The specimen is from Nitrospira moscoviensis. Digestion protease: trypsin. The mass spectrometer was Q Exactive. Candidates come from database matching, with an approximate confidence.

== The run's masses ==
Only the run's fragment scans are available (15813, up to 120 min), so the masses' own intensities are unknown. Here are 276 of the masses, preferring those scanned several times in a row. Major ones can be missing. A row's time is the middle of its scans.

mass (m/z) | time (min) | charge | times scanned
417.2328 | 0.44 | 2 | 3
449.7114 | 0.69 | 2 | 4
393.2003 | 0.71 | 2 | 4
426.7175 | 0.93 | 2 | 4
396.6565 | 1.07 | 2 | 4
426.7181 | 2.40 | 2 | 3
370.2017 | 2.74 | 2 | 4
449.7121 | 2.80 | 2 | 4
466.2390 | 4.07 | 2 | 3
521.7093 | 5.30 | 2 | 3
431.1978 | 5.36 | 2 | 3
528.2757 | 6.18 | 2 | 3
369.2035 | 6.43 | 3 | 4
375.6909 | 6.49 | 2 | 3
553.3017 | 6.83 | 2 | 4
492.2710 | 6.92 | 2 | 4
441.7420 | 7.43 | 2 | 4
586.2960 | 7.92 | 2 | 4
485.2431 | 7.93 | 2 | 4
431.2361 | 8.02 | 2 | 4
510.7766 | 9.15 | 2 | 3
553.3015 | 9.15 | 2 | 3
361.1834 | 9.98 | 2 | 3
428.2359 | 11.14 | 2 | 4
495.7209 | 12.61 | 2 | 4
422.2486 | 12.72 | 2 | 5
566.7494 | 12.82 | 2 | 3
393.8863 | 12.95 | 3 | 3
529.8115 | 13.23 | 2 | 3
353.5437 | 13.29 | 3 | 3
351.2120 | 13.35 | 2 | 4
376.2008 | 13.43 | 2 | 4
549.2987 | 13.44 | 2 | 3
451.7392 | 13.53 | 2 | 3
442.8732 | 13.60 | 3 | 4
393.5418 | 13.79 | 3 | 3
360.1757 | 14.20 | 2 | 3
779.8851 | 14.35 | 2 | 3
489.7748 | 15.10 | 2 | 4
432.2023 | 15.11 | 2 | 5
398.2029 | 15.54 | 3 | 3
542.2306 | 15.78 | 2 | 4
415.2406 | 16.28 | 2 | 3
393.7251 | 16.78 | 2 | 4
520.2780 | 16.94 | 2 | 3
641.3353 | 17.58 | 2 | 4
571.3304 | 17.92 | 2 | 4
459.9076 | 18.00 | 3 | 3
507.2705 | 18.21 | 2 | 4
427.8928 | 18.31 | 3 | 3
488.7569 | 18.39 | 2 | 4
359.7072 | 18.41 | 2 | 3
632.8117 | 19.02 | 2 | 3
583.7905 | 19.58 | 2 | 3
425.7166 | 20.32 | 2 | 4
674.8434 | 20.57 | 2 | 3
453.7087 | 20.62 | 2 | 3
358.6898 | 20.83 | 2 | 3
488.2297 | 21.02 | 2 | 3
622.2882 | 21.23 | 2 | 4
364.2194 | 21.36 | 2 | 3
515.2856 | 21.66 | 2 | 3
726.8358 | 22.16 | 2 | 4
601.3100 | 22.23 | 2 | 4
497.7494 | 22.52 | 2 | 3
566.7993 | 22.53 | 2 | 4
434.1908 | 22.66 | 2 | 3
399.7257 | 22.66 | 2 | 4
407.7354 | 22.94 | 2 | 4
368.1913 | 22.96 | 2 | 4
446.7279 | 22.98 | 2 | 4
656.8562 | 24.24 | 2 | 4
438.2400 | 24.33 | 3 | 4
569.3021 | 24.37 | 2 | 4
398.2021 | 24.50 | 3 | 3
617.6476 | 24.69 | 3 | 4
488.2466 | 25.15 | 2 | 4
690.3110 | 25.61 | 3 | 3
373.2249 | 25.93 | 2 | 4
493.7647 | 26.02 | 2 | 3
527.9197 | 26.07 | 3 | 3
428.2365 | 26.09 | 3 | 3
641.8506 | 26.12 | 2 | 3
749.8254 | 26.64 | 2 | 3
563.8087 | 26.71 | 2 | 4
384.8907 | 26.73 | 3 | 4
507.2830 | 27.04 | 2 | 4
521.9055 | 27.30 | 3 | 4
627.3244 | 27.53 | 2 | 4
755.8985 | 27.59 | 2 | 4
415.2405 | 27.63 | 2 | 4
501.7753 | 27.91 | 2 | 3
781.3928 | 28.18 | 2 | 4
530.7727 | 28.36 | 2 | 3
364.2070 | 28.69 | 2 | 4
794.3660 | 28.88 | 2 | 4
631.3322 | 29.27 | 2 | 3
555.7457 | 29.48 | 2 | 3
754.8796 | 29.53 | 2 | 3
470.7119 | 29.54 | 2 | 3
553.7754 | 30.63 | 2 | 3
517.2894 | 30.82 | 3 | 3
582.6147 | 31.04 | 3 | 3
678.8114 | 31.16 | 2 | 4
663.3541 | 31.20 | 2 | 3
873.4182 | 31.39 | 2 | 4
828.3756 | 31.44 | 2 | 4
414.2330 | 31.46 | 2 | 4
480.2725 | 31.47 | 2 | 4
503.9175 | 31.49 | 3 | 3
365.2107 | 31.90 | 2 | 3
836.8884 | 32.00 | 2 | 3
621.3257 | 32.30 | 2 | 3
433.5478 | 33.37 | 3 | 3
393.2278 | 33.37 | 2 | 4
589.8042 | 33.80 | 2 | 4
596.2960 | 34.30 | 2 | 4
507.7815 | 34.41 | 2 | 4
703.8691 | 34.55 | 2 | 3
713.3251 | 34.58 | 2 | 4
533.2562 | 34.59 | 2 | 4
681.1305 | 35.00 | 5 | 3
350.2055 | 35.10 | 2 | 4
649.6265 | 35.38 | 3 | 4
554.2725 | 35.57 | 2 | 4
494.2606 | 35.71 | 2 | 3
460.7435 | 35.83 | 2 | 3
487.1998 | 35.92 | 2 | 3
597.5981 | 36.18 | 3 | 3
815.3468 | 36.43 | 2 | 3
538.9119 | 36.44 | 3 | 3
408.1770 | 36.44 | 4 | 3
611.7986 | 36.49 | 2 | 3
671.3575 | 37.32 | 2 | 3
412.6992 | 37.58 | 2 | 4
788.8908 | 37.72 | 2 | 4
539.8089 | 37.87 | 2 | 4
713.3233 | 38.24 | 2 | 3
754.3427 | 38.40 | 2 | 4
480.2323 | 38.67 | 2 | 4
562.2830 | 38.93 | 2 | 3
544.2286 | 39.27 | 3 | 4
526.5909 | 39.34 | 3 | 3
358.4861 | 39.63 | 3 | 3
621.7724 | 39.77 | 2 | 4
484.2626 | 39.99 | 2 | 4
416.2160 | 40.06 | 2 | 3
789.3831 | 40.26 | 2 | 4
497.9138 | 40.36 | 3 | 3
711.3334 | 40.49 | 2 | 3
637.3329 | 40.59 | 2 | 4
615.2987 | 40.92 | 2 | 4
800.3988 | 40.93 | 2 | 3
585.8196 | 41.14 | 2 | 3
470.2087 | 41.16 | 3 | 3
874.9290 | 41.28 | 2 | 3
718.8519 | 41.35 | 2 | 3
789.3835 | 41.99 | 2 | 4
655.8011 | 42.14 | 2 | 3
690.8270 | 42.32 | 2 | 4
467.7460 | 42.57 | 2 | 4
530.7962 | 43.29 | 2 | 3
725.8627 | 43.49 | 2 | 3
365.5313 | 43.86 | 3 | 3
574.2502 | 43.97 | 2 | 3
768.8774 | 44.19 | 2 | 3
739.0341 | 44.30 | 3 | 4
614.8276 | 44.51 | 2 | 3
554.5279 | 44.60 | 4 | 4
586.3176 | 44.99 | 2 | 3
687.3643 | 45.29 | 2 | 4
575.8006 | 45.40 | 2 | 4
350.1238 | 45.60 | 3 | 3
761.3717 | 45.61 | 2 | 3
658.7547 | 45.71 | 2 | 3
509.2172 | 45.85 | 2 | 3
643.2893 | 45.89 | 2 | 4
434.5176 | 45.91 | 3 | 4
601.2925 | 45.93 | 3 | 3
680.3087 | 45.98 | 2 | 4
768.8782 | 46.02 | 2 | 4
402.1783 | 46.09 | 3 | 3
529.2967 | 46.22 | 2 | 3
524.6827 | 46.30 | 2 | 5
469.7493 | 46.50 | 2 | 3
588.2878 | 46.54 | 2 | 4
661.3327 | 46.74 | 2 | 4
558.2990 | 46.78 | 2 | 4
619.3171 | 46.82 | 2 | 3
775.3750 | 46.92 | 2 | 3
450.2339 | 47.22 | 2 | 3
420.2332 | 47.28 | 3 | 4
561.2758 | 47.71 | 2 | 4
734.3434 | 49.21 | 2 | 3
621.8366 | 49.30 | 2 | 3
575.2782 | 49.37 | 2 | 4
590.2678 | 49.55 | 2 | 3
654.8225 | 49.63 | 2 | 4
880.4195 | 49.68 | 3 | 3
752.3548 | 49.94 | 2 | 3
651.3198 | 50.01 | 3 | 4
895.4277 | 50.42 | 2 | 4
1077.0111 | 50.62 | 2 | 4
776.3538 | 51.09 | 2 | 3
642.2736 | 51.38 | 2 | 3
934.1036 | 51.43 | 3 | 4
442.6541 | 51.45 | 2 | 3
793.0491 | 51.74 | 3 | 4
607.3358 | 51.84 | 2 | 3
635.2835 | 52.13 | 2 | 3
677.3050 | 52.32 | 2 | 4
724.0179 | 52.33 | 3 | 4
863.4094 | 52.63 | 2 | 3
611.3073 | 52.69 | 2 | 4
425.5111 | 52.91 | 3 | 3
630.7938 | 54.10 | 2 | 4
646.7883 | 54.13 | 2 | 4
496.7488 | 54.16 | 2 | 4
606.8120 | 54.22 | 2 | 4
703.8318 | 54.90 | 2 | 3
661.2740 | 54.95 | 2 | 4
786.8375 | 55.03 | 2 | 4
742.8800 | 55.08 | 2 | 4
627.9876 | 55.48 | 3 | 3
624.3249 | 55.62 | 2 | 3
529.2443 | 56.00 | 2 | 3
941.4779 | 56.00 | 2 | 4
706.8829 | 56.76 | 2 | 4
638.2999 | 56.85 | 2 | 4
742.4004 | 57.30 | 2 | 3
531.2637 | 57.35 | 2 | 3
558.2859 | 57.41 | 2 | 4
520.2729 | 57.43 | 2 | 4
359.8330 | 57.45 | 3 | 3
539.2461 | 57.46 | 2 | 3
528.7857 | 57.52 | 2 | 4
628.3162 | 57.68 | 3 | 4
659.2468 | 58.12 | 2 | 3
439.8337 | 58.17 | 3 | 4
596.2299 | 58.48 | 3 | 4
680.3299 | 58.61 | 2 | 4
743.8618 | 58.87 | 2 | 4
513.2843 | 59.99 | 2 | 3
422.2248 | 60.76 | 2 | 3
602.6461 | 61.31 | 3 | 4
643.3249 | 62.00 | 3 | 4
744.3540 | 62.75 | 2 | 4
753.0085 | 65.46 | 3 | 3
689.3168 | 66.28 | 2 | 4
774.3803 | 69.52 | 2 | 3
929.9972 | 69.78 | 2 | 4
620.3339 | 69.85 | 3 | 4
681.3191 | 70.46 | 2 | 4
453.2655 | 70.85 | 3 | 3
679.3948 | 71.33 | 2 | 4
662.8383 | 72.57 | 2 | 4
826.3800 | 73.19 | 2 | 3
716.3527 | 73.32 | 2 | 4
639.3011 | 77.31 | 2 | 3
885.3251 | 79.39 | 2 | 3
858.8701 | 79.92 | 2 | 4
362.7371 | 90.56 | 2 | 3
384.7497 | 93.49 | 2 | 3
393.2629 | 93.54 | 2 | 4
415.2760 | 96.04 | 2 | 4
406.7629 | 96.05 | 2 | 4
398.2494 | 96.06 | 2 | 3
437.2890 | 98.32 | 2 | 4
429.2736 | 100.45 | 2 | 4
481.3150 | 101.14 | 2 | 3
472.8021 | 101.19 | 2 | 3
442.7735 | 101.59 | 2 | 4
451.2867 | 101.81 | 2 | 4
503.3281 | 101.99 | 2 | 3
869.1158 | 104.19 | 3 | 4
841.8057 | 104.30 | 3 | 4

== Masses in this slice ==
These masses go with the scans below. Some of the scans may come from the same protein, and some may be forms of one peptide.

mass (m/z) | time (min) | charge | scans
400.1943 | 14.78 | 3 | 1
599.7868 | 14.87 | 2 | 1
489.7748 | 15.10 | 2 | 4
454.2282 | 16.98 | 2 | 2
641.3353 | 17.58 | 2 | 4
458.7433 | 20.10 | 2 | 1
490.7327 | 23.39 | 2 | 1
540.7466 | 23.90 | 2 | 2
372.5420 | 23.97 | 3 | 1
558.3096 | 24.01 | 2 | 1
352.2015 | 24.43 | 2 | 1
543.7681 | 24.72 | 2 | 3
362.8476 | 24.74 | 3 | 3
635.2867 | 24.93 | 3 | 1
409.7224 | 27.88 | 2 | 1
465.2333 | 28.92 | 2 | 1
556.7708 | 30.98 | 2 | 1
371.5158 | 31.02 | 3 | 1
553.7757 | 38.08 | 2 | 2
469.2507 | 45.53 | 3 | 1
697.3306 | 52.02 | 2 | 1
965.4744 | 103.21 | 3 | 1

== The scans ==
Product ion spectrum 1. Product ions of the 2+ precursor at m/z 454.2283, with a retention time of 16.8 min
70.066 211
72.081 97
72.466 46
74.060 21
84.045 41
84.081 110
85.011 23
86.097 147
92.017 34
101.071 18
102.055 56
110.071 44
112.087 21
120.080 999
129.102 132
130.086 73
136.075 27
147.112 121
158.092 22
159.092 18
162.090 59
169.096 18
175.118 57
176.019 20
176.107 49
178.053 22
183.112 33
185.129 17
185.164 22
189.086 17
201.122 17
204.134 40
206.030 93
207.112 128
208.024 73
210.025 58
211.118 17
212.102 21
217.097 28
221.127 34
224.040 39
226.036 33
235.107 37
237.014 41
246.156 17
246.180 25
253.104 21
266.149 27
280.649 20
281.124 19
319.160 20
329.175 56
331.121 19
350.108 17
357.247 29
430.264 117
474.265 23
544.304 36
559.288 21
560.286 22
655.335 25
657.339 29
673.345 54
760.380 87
Assignments:
- Imm-P, 70.066
- Imm-V, 72.081
- Imm-E-H2O, 84.045
- Imm-K-NH3, 84.081
- Imm-E, 102.055
- Imm-F, 120.080
- y1-H2O, 129.102
- y1-NH3, 130.086
- y1, 147.112
- a2, 207.112
- internal NP, 212.102
- b2-H2O, 217.097
- b2, 235.107
- y2, 246.180
- internal SEN, 331.121
- y4, 430.264
- y5, 544.304
- y6-H2O, 655.335
- y6, 673.345
- y7, 760.380
Top hit: FSENPSVK
Estimated confidence: very high, 99%
Protein: Putative Peptidase S49, signal peptide peptidase SppA (NITMOv2_0360, A0A0K2G741)

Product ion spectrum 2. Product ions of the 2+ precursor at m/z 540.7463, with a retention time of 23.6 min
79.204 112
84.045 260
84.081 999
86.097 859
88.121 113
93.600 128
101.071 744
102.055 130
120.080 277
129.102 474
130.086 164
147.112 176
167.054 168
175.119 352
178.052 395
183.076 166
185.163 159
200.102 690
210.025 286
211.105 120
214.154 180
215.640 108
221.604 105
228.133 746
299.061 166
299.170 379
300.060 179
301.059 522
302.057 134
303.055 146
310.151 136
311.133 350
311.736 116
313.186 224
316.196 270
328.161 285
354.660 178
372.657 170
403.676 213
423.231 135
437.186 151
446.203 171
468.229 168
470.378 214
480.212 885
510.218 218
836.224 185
Assignments: no assignments
Top hit: no reliable match

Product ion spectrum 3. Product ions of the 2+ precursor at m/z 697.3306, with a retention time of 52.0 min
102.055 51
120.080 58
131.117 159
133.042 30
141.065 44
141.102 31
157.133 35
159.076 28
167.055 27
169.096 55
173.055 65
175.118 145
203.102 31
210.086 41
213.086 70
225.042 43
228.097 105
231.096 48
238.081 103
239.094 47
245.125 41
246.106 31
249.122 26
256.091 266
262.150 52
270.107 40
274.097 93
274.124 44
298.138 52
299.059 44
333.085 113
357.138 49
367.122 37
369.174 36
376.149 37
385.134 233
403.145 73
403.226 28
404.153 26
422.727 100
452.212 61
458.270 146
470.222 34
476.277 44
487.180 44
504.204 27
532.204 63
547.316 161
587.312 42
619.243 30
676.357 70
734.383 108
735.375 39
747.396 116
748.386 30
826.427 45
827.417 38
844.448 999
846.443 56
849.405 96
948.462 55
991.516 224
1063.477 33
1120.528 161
Assignments:
- Imm-E, 102.055
- Imm-F, 120.080
- internal GT-H2O, 141.065
- internal PA-CO, 141.102
- internal GT, 159.076
- internal PA, 169.096
- b2, 173.055
- y1, 175.118
- internal TE-CO, 203.102
- internal TE-H2O, 213.086
- internal TE, 231.096
- y2-NH3, 245.125
- a3, 246.106
- b3-H2O, 256.091
- y2, 262.150
- internal PAE, 298.138
- internal PAEA, 369.174
- b4-H2O, 385.134
- b4, 403.145
- y8^2, 422.727
- y4-H2O, 458.270
- internal PAEAT, 470.222
- y4, 476.277
- b5-H2O, 532.204
- y5, 547.316
- y6, 676.357
- y7, 747.396
- y8-NH3, 827.417
- y8, 844.448
- y9, 991.516
Top hit: DGTEFPAEATISR
Estimated confidence: very high, 99%
Protein: Oxygen sensor histidine kinase NreB (NITMOv2_4037, A0A0K2GHM4)

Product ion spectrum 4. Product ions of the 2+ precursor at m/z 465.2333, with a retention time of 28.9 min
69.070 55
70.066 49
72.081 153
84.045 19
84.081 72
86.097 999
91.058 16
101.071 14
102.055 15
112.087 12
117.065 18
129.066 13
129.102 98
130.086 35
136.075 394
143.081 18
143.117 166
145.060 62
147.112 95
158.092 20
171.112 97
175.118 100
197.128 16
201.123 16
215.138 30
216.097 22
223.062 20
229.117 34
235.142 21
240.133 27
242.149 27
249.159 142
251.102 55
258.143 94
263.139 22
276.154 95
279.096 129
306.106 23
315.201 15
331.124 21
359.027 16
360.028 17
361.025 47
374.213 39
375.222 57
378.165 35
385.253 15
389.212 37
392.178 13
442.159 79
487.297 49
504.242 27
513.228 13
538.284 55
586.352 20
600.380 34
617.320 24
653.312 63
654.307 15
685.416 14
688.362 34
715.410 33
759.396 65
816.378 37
Assignments:
- Imm-V, 72.081
- Imm-E-H2O, 84.045
- Imm-K-NH3, 84.081
- Imm-L/I, 86.097
- Imm-E, 102.055
- y1-H2O, 129.102
- y1-NH3, 130.086
- Imm-Y, 136.075
- y1, 147.112
- internal VE-CO, 201.123
- internal VE, 229.117
- internal YV-CO, 235.142
- a2, 249.159
- internal YD-CO, 251.102
- y2-H2O, 258.143
- internal YV, 263.139
- y2, 276.154
- internal YD, 279.096
- y3, 375.222
- internal DYV, 378.165
- b3, 392.178
- internal YDY, 442.159
- y4, 538.284
- y5, 653.312
- b5, 654.307
- y6, 816.378
Top hit: IYDYVEK
Estimated confidence: very high, 99%
Protein: Uncharacterized protein (NITMOv2_1173, A0A0K2G9R6)
Apparently also in the isolation window: SGADLLAQR (2+), giving b2 145.060, y1 175.118, b3 216.097, b4 331.124, y3 374.213, y4 487.297, y5 600.380, y6 715.410

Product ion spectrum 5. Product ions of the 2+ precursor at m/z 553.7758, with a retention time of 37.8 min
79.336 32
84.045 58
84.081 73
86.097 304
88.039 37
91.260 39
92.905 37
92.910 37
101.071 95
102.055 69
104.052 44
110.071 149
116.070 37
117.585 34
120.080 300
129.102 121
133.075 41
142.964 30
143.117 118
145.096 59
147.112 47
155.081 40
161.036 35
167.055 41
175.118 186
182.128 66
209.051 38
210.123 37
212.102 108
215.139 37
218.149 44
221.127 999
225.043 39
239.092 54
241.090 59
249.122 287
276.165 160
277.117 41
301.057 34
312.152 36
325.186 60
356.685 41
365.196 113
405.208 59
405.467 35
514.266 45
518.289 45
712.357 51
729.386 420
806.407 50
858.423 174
Assignments:
- Imm-E-H2O, 84.045
- Imm-L/I, 86.097
- Imm-E, 102.055
- Imm-F, 120.080
- y1, 175.118
- internal PN, 212.102
- a2, 221.127
- b2, 249.122
- y2, 276.165
- internal FE, 277.117
- internal PNL, 325.186
- y6-NH3^2, 356.685
- y6^2, 365.196
- y3, 405.208
- y4, 518.289
- y6-NH3, 712.357
- y6, 729.386
- y7, 858.423
Top hit: TFEPNLETR
Estimated confidence: very high, 99%
Protein: Lipoprotein (NITMOv2_4581, A0A0K2GJC6)

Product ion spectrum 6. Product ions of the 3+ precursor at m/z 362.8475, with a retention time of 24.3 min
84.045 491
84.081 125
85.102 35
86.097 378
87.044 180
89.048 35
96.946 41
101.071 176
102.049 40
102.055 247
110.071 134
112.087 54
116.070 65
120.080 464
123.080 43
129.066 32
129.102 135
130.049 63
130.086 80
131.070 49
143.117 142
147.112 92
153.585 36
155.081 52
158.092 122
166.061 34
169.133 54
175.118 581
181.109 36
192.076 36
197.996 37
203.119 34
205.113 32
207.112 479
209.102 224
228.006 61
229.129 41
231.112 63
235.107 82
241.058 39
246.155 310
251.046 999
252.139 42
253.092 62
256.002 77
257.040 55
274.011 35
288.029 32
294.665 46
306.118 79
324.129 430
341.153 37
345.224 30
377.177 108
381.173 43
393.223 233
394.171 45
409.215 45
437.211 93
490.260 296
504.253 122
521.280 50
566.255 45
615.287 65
Assignments:
- Imm-E-H2O, 84.045
- Imm-L/I, 86.097
- Imm-Q, 101.071
- Imm-E, 102.055
- Imm-H, 110.071
- Imm-R-NH3, 112.087
- Imm-F, 120.080
- y1-NH3, 158.092
- y1, 175.118
- a2, 181.109
- b2, 209.102
- y2-NH3, 229.129
- y2, 246.155
- b3-H2O, 306.118
- b3, 324.129
- y3, 393.223
- a4, 409.215
- b4, 437.211
- y4-NH3, 504.253
- y4, 521.280
- b5, 566.255
Top hit: AHDIEQFAR
Estimated confidence: very high, 99%
Protein: DUF5615 domain-containing protein (NITMOv2_3591, A0A0K2GGA5)

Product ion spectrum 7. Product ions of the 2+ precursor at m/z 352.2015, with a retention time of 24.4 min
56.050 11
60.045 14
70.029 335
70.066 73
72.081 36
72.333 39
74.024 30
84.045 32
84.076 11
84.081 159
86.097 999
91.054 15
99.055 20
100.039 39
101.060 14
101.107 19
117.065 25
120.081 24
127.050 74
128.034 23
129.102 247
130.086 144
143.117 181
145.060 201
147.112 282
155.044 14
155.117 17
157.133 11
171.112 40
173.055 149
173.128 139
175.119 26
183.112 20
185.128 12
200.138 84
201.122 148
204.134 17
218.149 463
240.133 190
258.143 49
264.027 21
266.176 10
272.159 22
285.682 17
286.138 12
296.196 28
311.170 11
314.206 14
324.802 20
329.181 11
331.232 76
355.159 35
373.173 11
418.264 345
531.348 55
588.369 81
Assignments:
- Imm-S, 60.045
- Imm-K-NH3, 84.081
- Imm-L/I, 86.097
- Imm-K, 101.107
- y1-H2O, 129.102
- y1-NH3, 130.086
- internal GL-CO, 143.117
- a2, 145.060
- y1, 147.112
- b2-H2O, 155.044
- internal IA-CO, 157.133
- internal GL, 171.112
- b2, 173.055
- internal IA, 185.128
- y2-H2O, 200.138
- y2-NH3, 201.122
- y2, 218.149
- a3, 258.143
- y5^2, 266.176
- internal SIA, 272.159
- y6-H2O^2, 285.682
- b3, 286.138
- y3-NH3, 314.206
- y3, 331.232
- b4-H2O, 355.159
- b4, 373.173
- y4, 418.264
- y5, 531.348
- y6, 588.369
Top hit: N(deam)GLSIAK
Estimated confidence: very high, 99%
Protein: Uncharacterized protein (NITMOv2_1173, A0A0K2G9R6)

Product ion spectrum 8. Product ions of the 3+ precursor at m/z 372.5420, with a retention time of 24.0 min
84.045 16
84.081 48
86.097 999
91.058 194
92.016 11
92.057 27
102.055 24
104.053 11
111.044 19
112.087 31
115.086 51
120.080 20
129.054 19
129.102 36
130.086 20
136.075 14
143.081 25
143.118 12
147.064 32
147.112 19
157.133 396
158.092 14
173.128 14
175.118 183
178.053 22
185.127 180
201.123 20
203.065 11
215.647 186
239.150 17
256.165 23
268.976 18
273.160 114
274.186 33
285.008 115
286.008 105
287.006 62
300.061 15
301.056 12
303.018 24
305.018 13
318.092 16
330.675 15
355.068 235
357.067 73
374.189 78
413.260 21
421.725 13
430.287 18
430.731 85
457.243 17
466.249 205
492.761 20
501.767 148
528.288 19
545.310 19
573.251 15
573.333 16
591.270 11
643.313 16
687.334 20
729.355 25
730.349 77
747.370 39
Assignments:
- Imm-L/I, 86.097
- Imm-R-NH3, 112.087
- internal AA-CO, 115.086
- internal AA, 143.081
- a2, 157.133
- y1-NH3, 158.092
- internal IS-CO, 173.128
- y1, 175.118
- b2, 185.127
- internal IS, 201.123
- internal SD, 203.065
- y3^2, 215.647
- b3, 256.165
- y4^2, 273.160
- internal SDD, 318.092
- y5^2, 330.675
- y6^2, 374.189
- y3-NH3, 413.260
- y7-H2O^2, 421.725
- y3, 430.287
- y7^2, 430.731
- y8-H2O^2, 457.243
- y8^2, 466.249
- y9-H2O^2, 492.761
- y9^2, 501.767
- y4-NH3, 528.288
- y4, 545.310
- y5-NH3, 643.313
- y6-H2O, 729.355
- y6-NH3, 730.349
- y6, 747.370
Top hit: LAAISDDVRR
Estimated confidence: very high, 99%
Protein: Oxygen sensor histidine kinase NreB (NITMOv2_4037, A0A0K2GHM4)

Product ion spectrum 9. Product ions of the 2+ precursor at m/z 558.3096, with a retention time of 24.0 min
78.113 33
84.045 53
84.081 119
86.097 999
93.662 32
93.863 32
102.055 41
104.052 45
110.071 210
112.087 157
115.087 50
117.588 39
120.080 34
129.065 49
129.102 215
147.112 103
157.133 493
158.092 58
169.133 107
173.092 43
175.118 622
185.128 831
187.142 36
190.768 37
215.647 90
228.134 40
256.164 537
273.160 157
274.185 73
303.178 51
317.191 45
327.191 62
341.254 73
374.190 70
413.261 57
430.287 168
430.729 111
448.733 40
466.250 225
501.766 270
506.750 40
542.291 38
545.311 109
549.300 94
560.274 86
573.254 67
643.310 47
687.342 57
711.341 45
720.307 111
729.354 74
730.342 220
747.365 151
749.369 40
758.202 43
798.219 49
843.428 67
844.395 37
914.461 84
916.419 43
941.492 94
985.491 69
The same neutral mass as scan 8, at another charge and at about the same time. Shared peaks include scan 8's y1, y3, y4, y6, y6^2, y7^2, y8^2 and y9^2.
Assignments:
- Imm-L/I, 86.097
- Imm-R-NH3, 112.087
- a2, 157.133
- y1-NH3, 158.092
- y1, 175.118
- b2, 185.128
- b3, 256.164
- y6^2, 374.190
- y3-NH3, 413.261
- y3, 430.287
- y7^2, 430.729
- y8^2, 466.250
- y9^2, 501.766
- y4, 545.311
- prec-H2O^2, 549.300
- y5-NH3, 643.310
- y6-H2O, 729.354
- y6-NH3, 730.342
- y6, 747.365
- y7-NH3, 843.428
- y8-NH3, 914.461
- b9, 941.492
- y9-NH3, 985.491
Top hit: LAAISDDVRR
Estimated confidence: very high, 99%
Protein: Oxygen sensor histidine kinase NreB (NITMOv2_4037, A0A0K2GHM4)

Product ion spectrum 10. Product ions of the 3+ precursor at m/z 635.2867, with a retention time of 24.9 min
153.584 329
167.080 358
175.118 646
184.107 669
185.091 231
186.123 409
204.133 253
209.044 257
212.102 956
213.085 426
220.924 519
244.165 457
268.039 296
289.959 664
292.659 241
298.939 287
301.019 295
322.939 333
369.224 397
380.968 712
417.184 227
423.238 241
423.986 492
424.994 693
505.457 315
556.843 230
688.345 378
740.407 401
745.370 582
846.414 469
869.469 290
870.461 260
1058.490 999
Assignments: no assignments
Top hit: no peptide assigned

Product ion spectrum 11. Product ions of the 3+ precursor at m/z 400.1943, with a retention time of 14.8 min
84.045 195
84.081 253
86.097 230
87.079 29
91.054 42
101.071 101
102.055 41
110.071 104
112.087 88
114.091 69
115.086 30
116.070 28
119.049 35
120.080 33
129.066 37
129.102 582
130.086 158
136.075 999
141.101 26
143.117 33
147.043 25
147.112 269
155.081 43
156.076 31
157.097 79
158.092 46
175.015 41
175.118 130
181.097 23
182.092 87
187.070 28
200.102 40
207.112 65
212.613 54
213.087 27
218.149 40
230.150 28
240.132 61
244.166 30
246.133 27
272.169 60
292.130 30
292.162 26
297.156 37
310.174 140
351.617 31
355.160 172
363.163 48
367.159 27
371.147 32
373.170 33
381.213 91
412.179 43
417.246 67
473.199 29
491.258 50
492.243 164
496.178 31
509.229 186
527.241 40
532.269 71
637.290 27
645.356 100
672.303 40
Assignments:
- Imm-E-H2O, 84.045
- Imm-K-NH3, 84.081
- Imm-Q, 101.071
- a1, 102.055
- y1-H2O, 129.102
- y1-NH3, 130.086
- Imm-Y, 136.075
- y1, 147.112
- internal PG, 155.081
- internal QA, 200.102
- internal DP, 213.087
- a2, 230.150
- b2-H2O, 240.132
- internal YQ, 292.130
- y2-H2O, 292.162
- y2, 310.174
- b3-H2O, 355.160
- internal YQA, 363.163
- b3, 373.170
- y3, 381.213
- y4-H2O, 491.258
- y4-NH3, 492.243
- b5-H2O, 509.229
- b5, 527.241
- b6-H2O, 672.303
Top hit: EKDPGYQAYK
Estimated confidence: very high, 99%
Protein: Uncharacterized protein (NITMOv2_1173, A0A0K2G9R6)

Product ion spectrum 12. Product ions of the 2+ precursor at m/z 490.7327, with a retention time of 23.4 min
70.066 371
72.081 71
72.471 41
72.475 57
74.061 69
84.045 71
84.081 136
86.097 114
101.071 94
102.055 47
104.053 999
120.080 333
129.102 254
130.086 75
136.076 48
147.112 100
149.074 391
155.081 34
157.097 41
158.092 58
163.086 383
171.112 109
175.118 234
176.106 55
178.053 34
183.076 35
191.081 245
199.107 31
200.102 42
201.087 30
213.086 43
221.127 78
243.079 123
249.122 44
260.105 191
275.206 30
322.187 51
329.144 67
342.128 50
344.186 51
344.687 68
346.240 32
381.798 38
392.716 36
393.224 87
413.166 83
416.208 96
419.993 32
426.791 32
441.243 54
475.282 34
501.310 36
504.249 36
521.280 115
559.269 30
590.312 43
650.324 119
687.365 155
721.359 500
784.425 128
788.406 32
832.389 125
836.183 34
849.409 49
Assignments:
- Imm-E-H2O, 84.045
- Imm-Q, 101.071
- Imm-E, 102.055
- Imm-M, 104.053
- Imm-F, 120.080
- y1-NH3, 158.092
- y1, 175.118
- internal AE-H2O, 183.076
- internal QA, 200.102
- internal AE, 201.087
- b2-NH3, 243.079
- b2, 260.105
- y2, 322.187
- internal QAE, 329.144
- y3, 393.224
- y7-H2O^2, 416.208
- y4-NH3, 504.249
- y4, 521.280
- y5, 650.324
- y6, 721.359
- y7-NH3, 832.389
Top hit: MQAEQAFR
Estimated confidence: very high, 99%
Protein: Oxygen sensor histidine kinase NreB (NITMOv2_4037, A0A0K2GHM4)

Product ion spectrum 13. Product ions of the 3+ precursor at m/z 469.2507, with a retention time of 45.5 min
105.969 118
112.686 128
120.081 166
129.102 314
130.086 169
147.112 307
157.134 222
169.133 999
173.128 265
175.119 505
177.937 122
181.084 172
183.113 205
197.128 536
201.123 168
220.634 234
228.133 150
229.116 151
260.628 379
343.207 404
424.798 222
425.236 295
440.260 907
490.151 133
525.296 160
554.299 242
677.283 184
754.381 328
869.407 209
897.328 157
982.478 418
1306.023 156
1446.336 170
Assignments:
- y1, 175.119
- y4^2, 220.634
- b3, 228.133
- y3, 343.207
- internal PVLD, 425.236
- y4, 440.260
- y5, 554.299
- y7, 754.381
- y8, 869.407
Top hit: GAVPVLDAENPPAR
Estimated confidence: very high, 99%
Protein: Pyruvate:ferredoxin oxidoreductase alpha subunit (forA, A0A0K2G835)

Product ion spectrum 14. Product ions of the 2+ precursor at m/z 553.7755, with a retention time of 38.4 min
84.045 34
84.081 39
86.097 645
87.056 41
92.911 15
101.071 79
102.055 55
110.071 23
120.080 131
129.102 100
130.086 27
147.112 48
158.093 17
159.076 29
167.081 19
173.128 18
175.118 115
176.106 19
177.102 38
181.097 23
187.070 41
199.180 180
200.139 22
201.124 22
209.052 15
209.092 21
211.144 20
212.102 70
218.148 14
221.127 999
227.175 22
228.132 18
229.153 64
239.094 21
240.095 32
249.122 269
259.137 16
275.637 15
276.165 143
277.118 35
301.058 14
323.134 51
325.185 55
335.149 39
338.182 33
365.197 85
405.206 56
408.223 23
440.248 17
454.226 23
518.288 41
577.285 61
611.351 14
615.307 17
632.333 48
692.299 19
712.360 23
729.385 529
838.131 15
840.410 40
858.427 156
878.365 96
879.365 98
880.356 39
Same precursor as scan 5. Shared peaks include that scan's b2, y1, y2, y3, y4, y6, y6^2 and y7.
Assignments:
- Imm-E-H2O, 84.045
- Imm-L/I, 86.097
- Imm-N, 87.056
- Imm-E, 102.055
- Imm-F, 120.080
- y1-NH3, 158.093
- y1, 175.118
- internal NL-CO, 200.139
- internal PN, 212.102
- a2, 221.127
- internal NL, 228.132
- b2, 249.122
- y2-NH3, 259.137
- y2, 276.165
- internal FE, 277.118
- internal PNL, 325.185
- y6^2, 365.197
- y3, 405.206
- internal EPNL, 454.226
- y4, 518.288
- y5-NH3, 615.307
- y5, 632.333
- y6-NH3, 712.360
- y6, 729.385
- y7-H2O, 840.410
- y7, 858.427
Top hit: TFEPNLETR
Estimated confidence: very high, 99%
Protein: Lipoprotein (NITMOv2_4581, A0A0K2GJC6)

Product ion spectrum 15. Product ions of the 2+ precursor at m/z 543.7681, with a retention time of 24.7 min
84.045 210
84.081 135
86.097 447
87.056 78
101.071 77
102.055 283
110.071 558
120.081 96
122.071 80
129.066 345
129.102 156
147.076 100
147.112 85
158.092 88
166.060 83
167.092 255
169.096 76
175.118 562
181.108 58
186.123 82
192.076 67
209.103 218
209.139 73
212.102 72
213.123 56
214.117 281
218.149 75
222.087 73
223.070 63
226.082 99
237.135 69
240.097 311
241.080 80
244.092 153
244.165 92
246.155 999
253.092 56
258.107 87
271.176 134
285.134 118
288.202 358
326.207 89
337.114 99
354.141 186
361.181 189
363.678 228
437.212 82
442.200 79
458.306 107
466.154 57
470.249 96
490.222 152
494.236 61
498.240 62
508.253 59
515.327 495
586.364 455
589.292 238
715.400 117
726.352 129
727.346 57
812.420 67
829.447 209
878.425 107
Same neutral mass as scan 6, in a different charge state and at about the same time. Shared peaks include that scan's b2, b4, y1 and y2.
Assignments:
- Imm-E-H2O, 84.045
- Imm-L/I, 86.097
- Imm-Q, 101.071
- Imm-E, 102.055
- Imm-H, 110.071
- Imm-F, 120.081
- y1-NH3, 158.092
- y1, 175.118
- a2, 181.108
- b2, 209.103
- y2, 246.155
- b4, 437.212
- y8^2, 508.253
- y7, 878.425
Top hit: AHDIEQFAR
Estimated confidence: very high, 99%
Protein: DUF5615 domain-containing protein (NITMOv2_3591, A0A0K2GGA5)

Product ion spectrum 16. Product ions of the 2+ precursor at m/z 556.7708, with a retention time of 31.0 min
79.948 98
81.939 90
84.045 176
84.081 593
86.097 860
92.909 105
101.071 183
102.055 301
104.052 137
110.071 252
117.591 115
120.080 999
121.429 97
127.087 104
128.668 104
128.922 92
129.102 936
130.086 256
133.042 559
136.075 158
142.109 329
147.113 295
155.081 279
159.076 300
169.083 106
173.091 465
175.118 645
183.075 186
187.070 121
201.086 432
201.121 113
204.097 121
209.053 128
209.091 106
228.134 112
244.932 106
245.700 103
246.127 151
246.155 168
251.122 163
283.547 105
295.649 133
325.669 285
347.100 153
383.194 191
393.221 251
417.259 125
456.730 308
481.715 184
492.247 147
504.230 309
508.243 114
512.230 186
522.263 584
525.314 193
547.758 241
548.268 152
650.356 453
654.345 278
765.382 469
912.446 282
Assignments:
- Imm-E-H2O, 84.045
- Imm-K-NH3, 84.081
- a1, 102.055
- Imm-F, 120.080
- a2, 173.091
- y1, 175.118
- b2-H2O, 183.075
- b2, 201.086
- y2, 246.155
- y6^2, 383.194
- y3, 393.221
- y7^2, 456.730
- y8^2, 492.247
- y4, 522.263
- prec-H2O^2, 547.758
- y5, 650.356
- y6, 765.382
- y7, 912.446
Top hit: EAFDKEFAR
Estimated confidence: very high, 99%
Protein: Uncharacterized protein (NITMOv2_1049, A0A0K2G967)

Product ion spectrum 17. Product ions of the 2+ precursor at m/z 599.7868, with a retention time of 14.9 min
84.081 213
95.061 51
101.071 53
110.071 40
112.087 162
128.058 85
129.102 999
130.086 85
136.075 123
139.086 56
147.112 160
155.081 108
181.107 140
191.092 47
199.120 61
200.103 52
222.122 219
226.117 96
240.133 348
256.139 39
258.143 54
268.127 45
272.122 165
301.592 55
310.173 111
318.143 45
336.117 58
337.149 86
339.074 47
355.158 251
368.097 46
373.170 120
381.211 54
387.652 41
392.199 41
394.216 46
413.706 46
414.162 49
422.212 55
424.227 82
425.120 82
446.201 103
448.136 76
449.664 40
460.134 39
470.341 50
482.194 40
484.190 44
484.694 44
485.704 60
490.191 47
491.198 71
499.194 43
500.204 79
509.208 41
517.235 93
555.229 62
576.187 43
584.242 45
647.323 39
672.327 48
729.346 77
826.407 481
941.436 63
Same neutral mass as scan 11, at another charge and at about the same time. The peaks in common include scan 11's b3, y1, y2 and y3.
Assignments:
- Imm-K-NH3, 84.081
- Imm-Q, 101.071
- y1-H2O, 129.102
- y1-NH3, 130.086
- Imm-Y, 136.075
- y1, 147.112
- b2-H2O, 240.133
- b2, 258.143
- y2, 310.173
- internal PGY, 318.143
- b6-NH3^2, 337.149
- b3-H2O, 355.158
- b3, 373.170
- y3, 381.211
- y7^2, 413.706
- internal PGYQ, 446.201
- internal PGYQA, 517.235
- y5, 672.327
- y6, 729.346
- y7, 826.407
- y8, 941.436
Top hit: EKDPGYQAYK
Estimated confidence: very high, 99%
Protein: Uncharacterized protein (NITMOv2_1173, A0A0K2G9R6)

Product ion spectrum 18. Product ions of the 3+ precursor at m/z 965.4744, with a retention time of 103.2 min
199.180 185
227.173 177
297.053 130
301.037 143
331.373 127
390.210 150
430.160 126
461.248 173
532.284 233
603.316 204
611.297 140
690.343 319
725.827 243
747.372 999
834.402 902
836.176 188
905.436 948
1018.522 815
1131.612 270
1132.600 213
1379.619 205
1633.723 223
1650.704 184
Assignments:
- internal LL-CO, 199.180
- internal LL, 227.173
- y3, 390.210
- y4, 461.248
- y5, 532.284
- y6, 603.316
- y7, 690.343
- y8, 747.372
- y9, 834.402
- y10, 905.436
- y11, 1018.522
- y12, 1131.612
- b13, 1379.619
- b16-NH3, 1633.723
- b16, 1650.704
Top hit: YMGGLLTAENVDDAEAIIIASGSAAAQSR
Estimated confidence: high, 90%
Protein: Pyruvate:ferredoxin oxidoreductase alpha subunit (forA, A0A0K2G835)

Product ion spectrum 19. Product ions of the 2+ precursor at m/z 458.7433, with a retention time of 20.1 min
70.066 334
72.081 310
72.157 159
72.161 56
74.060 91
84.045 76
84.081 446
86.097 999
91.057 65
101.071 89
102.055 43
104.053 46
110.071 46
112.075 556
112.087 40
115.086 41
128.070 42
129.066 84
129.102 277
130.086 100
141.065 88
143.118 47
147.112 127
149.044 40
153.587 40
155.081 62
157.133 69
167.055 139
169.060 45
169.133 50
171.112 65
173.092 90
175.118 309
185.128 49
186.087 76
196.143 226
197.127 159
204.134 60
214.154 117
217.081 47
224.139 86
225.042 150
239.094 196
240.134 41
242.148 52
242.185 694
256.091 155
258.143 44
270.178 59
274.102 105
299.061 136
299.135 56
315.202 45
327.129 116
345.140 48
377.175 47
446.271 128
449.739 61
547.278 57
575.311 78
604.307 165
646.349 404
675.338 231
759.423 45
Assignments:
- Imm-Q-NH3, 84.045
- Imm-L/I, 86.097
- a1, 101.071
- Imm-R-NH3, 112.087
- y1, 175.118
- internal AGG, 186.087
- a2, 214.154
- b2-H2O, 224.139
- internal GLS-H2O, 240.134
- b2, 242.148
- internal GLS, 258.143
- y3, 377.175
- prec-H2O^2, 449.739
- y5, 547.278
- y6, 604.307
- y7, 675.338
Top hit: QLAGGLSDR
Estimated confidence: very high, 99%
Protein: Sensory sigma-54 dependent transcriptional regulator (NITMOv2_3989, A0A0K2GHD5)

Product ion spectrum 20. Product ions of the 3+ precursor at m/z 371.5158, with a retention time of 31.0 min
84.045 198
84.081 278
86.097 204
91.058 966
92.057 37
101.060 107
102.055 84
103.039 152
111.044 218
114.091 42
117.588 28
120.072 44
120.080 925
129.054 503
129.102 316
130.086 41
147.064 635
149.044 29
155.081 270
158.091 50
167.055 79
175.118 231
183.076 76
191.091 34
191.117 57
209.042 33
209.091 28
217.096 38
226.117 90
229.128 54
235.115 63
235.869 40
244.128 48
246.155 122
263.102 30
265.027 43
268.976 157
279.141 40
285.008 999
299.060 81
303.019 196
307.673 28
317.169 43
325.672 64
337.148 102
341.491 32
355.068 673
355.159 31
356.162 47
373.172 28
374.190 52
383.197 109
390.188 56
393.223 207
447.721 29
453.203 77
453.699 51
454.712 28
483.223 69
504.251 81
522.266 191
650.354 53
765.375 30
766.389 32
The same neutral mass as scan 16, at another charge and at about the same time. Recurring here: scan 16's y1, y2, y3, y4, y5 and y6^2.
Assignments:
- Imm-E-H2O, 84.045
- Imm-K-NH3, 84.081
- a1, 102.055
- Imm-F, 120.080
- y1-NH3, 158.091
- y1, 175.118
- b2-H2O, 183.076
- y2-NH3, 229.128
- y2, 246.155
- y5-NH3^2, 317.169
- internal DKE-H2O, 355.159
- internal DKE, 373.172
- y6-H2O^2, 374.190
- y6^2, 383.197
- y3, 393.223
- y7-H2O^2, 447.721
- y4-H2O, 504.251
- y4, 522.266
- y5, 650.354
Top hit: EAFDKEFAR
Estimated confidence: very high, 99%
Protein: Uncharacterized protein (NITMOv2_1049, A0A0K2G967)

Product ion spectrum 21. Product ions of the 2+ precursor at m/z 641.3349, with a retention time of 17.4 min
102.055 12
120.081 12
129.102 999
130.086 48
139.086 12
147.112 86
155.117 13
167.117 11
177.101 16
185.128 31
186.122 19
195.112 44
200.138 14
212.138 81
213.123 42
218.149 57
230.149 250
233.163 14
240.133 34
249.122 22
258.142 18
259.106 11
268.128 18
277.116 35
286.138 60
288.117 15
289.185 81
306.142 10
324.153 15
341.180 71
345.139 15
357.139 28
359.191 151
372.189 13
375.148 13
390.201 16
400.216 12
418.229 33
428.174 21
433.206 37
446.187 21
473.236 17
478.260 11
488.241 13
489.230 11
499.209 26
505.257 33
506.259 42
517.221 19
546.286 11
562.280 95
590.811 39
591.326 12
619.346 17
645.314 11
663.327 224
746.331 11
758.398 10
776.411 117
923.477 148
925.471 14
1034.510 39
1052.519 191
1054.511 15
Assignments:
- Imm-E, 102.055
- Imm-F, 120.081
- y1-H2O, 129.102
- y1-NH3, 130.086
- y1, 147.112
- y2-H2O, 200.138
- b2-H2O, 212.138
- b2-NH3, 213.123
- y2, 218.149
- b2, 230.149
- internal KE-H2O, 240.133
- internal EF-CO, 249.122
- internal KE, 258.142
- internal EF-H2O, 259.106
- internal EF, 277.116
- internal SEA, 288.117
- y3, 289.185
- b3-H2O, 341.180
- internal GSEA, 345.139
- b3, 359.191
- internal EFI-H2O, 372.189
- internal TGSE, 375.148
- internal EFI, 390.201
- y4-H2O, 400.216
- y4, 418.229
- a4, 478.260
- b4-NH3, 489.230
- y5, 505.257
- b4, 506.259
- y6, 562.280
- y11^2, 590.811
- b5, 619.346
- y7-H2O, 645.314
- y7, 663.327
- y8-H2O, 758.398
- y8, 776.411
- y9, 923.477
- y10-H2O, 1034.510
- y10, 1052.519
Top hit: TKEFITGSEAAK
Estimated confidence: very high, 99%
Protein: Pyruvate:ferredoxin oxidoreductase alpha subunit (forA, A0A0K2G835)

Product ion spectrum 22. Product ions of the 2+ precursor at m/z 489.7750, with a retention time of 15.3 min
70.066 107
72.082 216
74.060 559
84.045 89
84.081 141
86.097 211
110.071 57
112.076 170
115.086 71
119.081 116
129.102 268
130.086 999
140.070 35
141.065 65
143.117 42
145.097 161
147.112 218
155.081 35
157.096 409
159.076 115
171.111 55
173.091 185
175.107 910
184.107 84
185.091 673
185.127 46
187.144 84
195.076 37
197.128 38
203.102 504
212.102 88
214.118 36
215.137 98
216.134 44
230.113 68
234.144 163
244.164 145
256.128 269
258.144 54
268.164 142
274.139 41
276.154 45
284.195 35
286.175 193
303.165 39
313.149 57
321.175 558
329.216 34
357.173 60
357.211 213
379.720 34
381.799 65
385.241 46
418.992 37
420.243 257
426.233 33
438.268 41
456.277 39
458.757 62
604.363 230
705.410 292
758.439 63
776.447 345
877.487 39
Assignments:
- Imm-V, 72.082
- a1, 74.060
- Imm-K-NH3, 84.081
- Imm-L/I, 86.097
- y1-H2O, 129.102
- y1-NH3, 130.086
- internal AV-CO, 143.117
- internal TA-CO, 145.097
- y1, 147.112
- internal TA-H2O, 155.081
- internal AV, 171.111
- internal TA, 173.091
- a2, 175.107
- b2-H2O, 185.091
- internal IA, 185.127
- internal TI-CO, 187.144
- internal TI-H2O, 197.128
- b2, 203.102
- internal TI, 215.137
- y2-H2O, 216.134
- y2, 234.144
- b3-H2O, 256.128
- internal AVS, 258.144
- internal ATI-H2O, 268.164
- b3, 274.139
- internal IAV, 284.195
- internal ATI, 286.175
- y3-H2O, 303.165
- y3, 321.175
- b4-H2O, 357.173
- internal ATIA, 357.211
- y8-H2O^2, 379.720
- internal TIAV, 385.241
- y4, 420.243
- y6, 604.363
- y7, 705.410
- y8-H2O, 758.439
- y8, 776.447
- y9, 877.487
Top hit: TTATIAVSSK
Estimated confidence: very high, 99%
Protein: Peptidyl-prolyl cis-trans isomerase (ppiB, A0A0K2GAE0)

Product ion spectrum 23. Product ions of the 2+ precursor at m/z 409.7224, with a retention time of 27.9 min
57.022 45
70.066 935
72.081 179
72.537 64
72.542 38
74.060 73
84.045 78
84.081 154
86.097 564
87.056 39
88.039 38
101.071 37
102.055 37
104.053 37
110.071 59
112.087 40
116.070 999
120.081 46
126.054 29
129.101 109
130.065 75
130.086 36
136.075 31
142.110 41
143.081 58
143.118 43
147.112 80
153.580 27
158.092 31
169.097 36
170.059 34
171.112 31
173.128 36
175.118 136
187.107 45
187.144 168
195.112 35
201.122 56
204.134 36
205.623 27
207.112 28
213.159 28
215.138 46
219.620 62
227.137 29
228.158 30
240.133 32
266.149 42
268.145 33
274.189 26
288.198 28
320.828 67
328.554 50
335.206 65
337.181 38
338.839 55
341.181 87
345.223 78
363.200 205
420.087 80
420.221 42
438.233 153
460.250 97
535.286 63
Assignments:
- Imm-P, 70.066
- a1, 74.060
- y1, 116.070
- y2-H2O, 169.097
- a2, 171.112
- y2, 187.107
- internal PAA, 240.133
- y3-H2O, 266.149
- b4, 341.181
- y4-H2O, 363.200
- b5-H2O, 420.221
- b5, 438.233
- b6, 535.286
Top hit: TPAAPPPAP
Estimated confidence: very high, 98%
Protein: Lipoprotein (NITMOv2_4581, A0A0K2GJC6)

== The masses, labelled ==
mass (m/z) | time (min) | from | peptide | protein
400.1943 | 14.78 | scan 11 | EKDPGYQAYK | Uncharacterized protein (A0A0K2G9R6)
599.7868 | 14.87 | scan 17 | EKDPGYQAYK | Uncharacterized protein (A0A0K2G9R6)
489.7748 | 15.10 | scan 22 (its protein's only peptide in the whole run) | TTATIAVSSK | ppiB (rests on one peptide)
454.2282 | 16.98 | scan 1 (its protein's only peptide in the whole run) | FSENPSVK | Putative Peptidase S49, signal peptide peptidase SppA (A0A0K2G741) (rests on one peptide)
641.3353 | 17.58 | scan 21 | TKEFITGSEAAK | forA
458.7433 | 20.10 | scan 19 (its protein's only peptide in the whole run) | QLAGGLSDR | Sensory sigma-54 dependent transcriptional regulator (A0A0K2GHD5) (rests on one peptide)
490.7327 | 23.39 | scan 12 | MQAEQAFR | Oxygen sensor histidine kinase NreB (A0A0K2GHM4)
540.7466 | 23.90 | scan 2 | unknown | -
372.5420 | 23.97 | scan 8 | LAAISDDVRR | Oxygen sensor histidine kinase NreB (A0A0K2GHM4)
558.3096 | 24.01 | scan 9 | LAAISDDVRR | Oxygen sensor histidine kinase NreB (A0A0K2GHM4)
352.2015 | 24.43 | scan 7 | N(deam)GLSIAK | Uncharacterized protein (A0A0K2G9R6)
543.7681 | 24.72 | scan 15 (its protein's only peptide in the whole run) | AHDIEQFAR | DUF5615 domain-containing protein (A0A0K2GGA5) (rests on one peptide)
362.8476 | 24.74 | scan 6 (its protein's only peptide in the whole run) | AHDIEQFAR | DUF5615 domain-containing protein (A0A0K2GGA5) (rests on one peptide)
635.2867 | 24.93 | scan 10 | unknown | -
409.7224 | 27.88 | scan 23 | TPAAPPPAP | Lipoprotein (A0A0K2GJC6)
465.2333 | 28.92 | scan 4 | IYDYVEK | Uncharacterized protein (A0A0K2G9R6)
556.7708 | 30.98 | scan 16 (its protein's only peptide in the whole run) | EAFDKEFAR | Uncharacterized protein (A0A0K2G967) (rests on one peptide)
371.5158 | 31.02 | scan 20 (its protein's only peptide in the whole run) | EAFDKEFAR | Uncharacterized protein (A0A0K2G967) (rests on one peptide)
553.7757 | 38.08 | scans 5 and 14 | TFEPNLETR | Lipoprotein (A0A0K2GJC6)
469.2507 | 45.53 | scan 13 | GAVPVLDAENPPAR | forA
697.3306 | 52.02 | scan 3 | DGTEFPAEATISR | Oxygen sensor histidine kinase NreB (A0A0K2GHM4)
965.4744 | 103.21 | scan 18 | YMGGLLTAENVDDAEAIIIASGSAAAQSR | forA

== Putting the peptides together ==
- Scans 3, 8, 9 and 12: 3 peptides of Oxygen sensor histidine kinase NreB (NITMOv2_4037, A0A0K2GHM4). These scans cover residues 144-151, 240-252 and 340-349 of its 504 residues.
- Scans 4, 7, 11 and 17: 3 peptides of Uncharacterized protein (NITMOv2_1173, A0A0K2G9R6). These scans cover residues 128-137, 226-232 and 277-283 of its 507 residues.
- Scans 5, 14 and 23: 2 peptides of Lipoprotein (NITMOv2_4581, A0A0K2GJC6). These scans cover residues 66-74 and 201-209 of its 209 residues.
- Scans 13, 18 and 21: 3 peptides of Pyruvate:ferredoxin oxidoreductase alpha subunit (forA, A0A0K2G835). These scans cover residues 51-62, 243-256 and 295-323 of its 444 residues.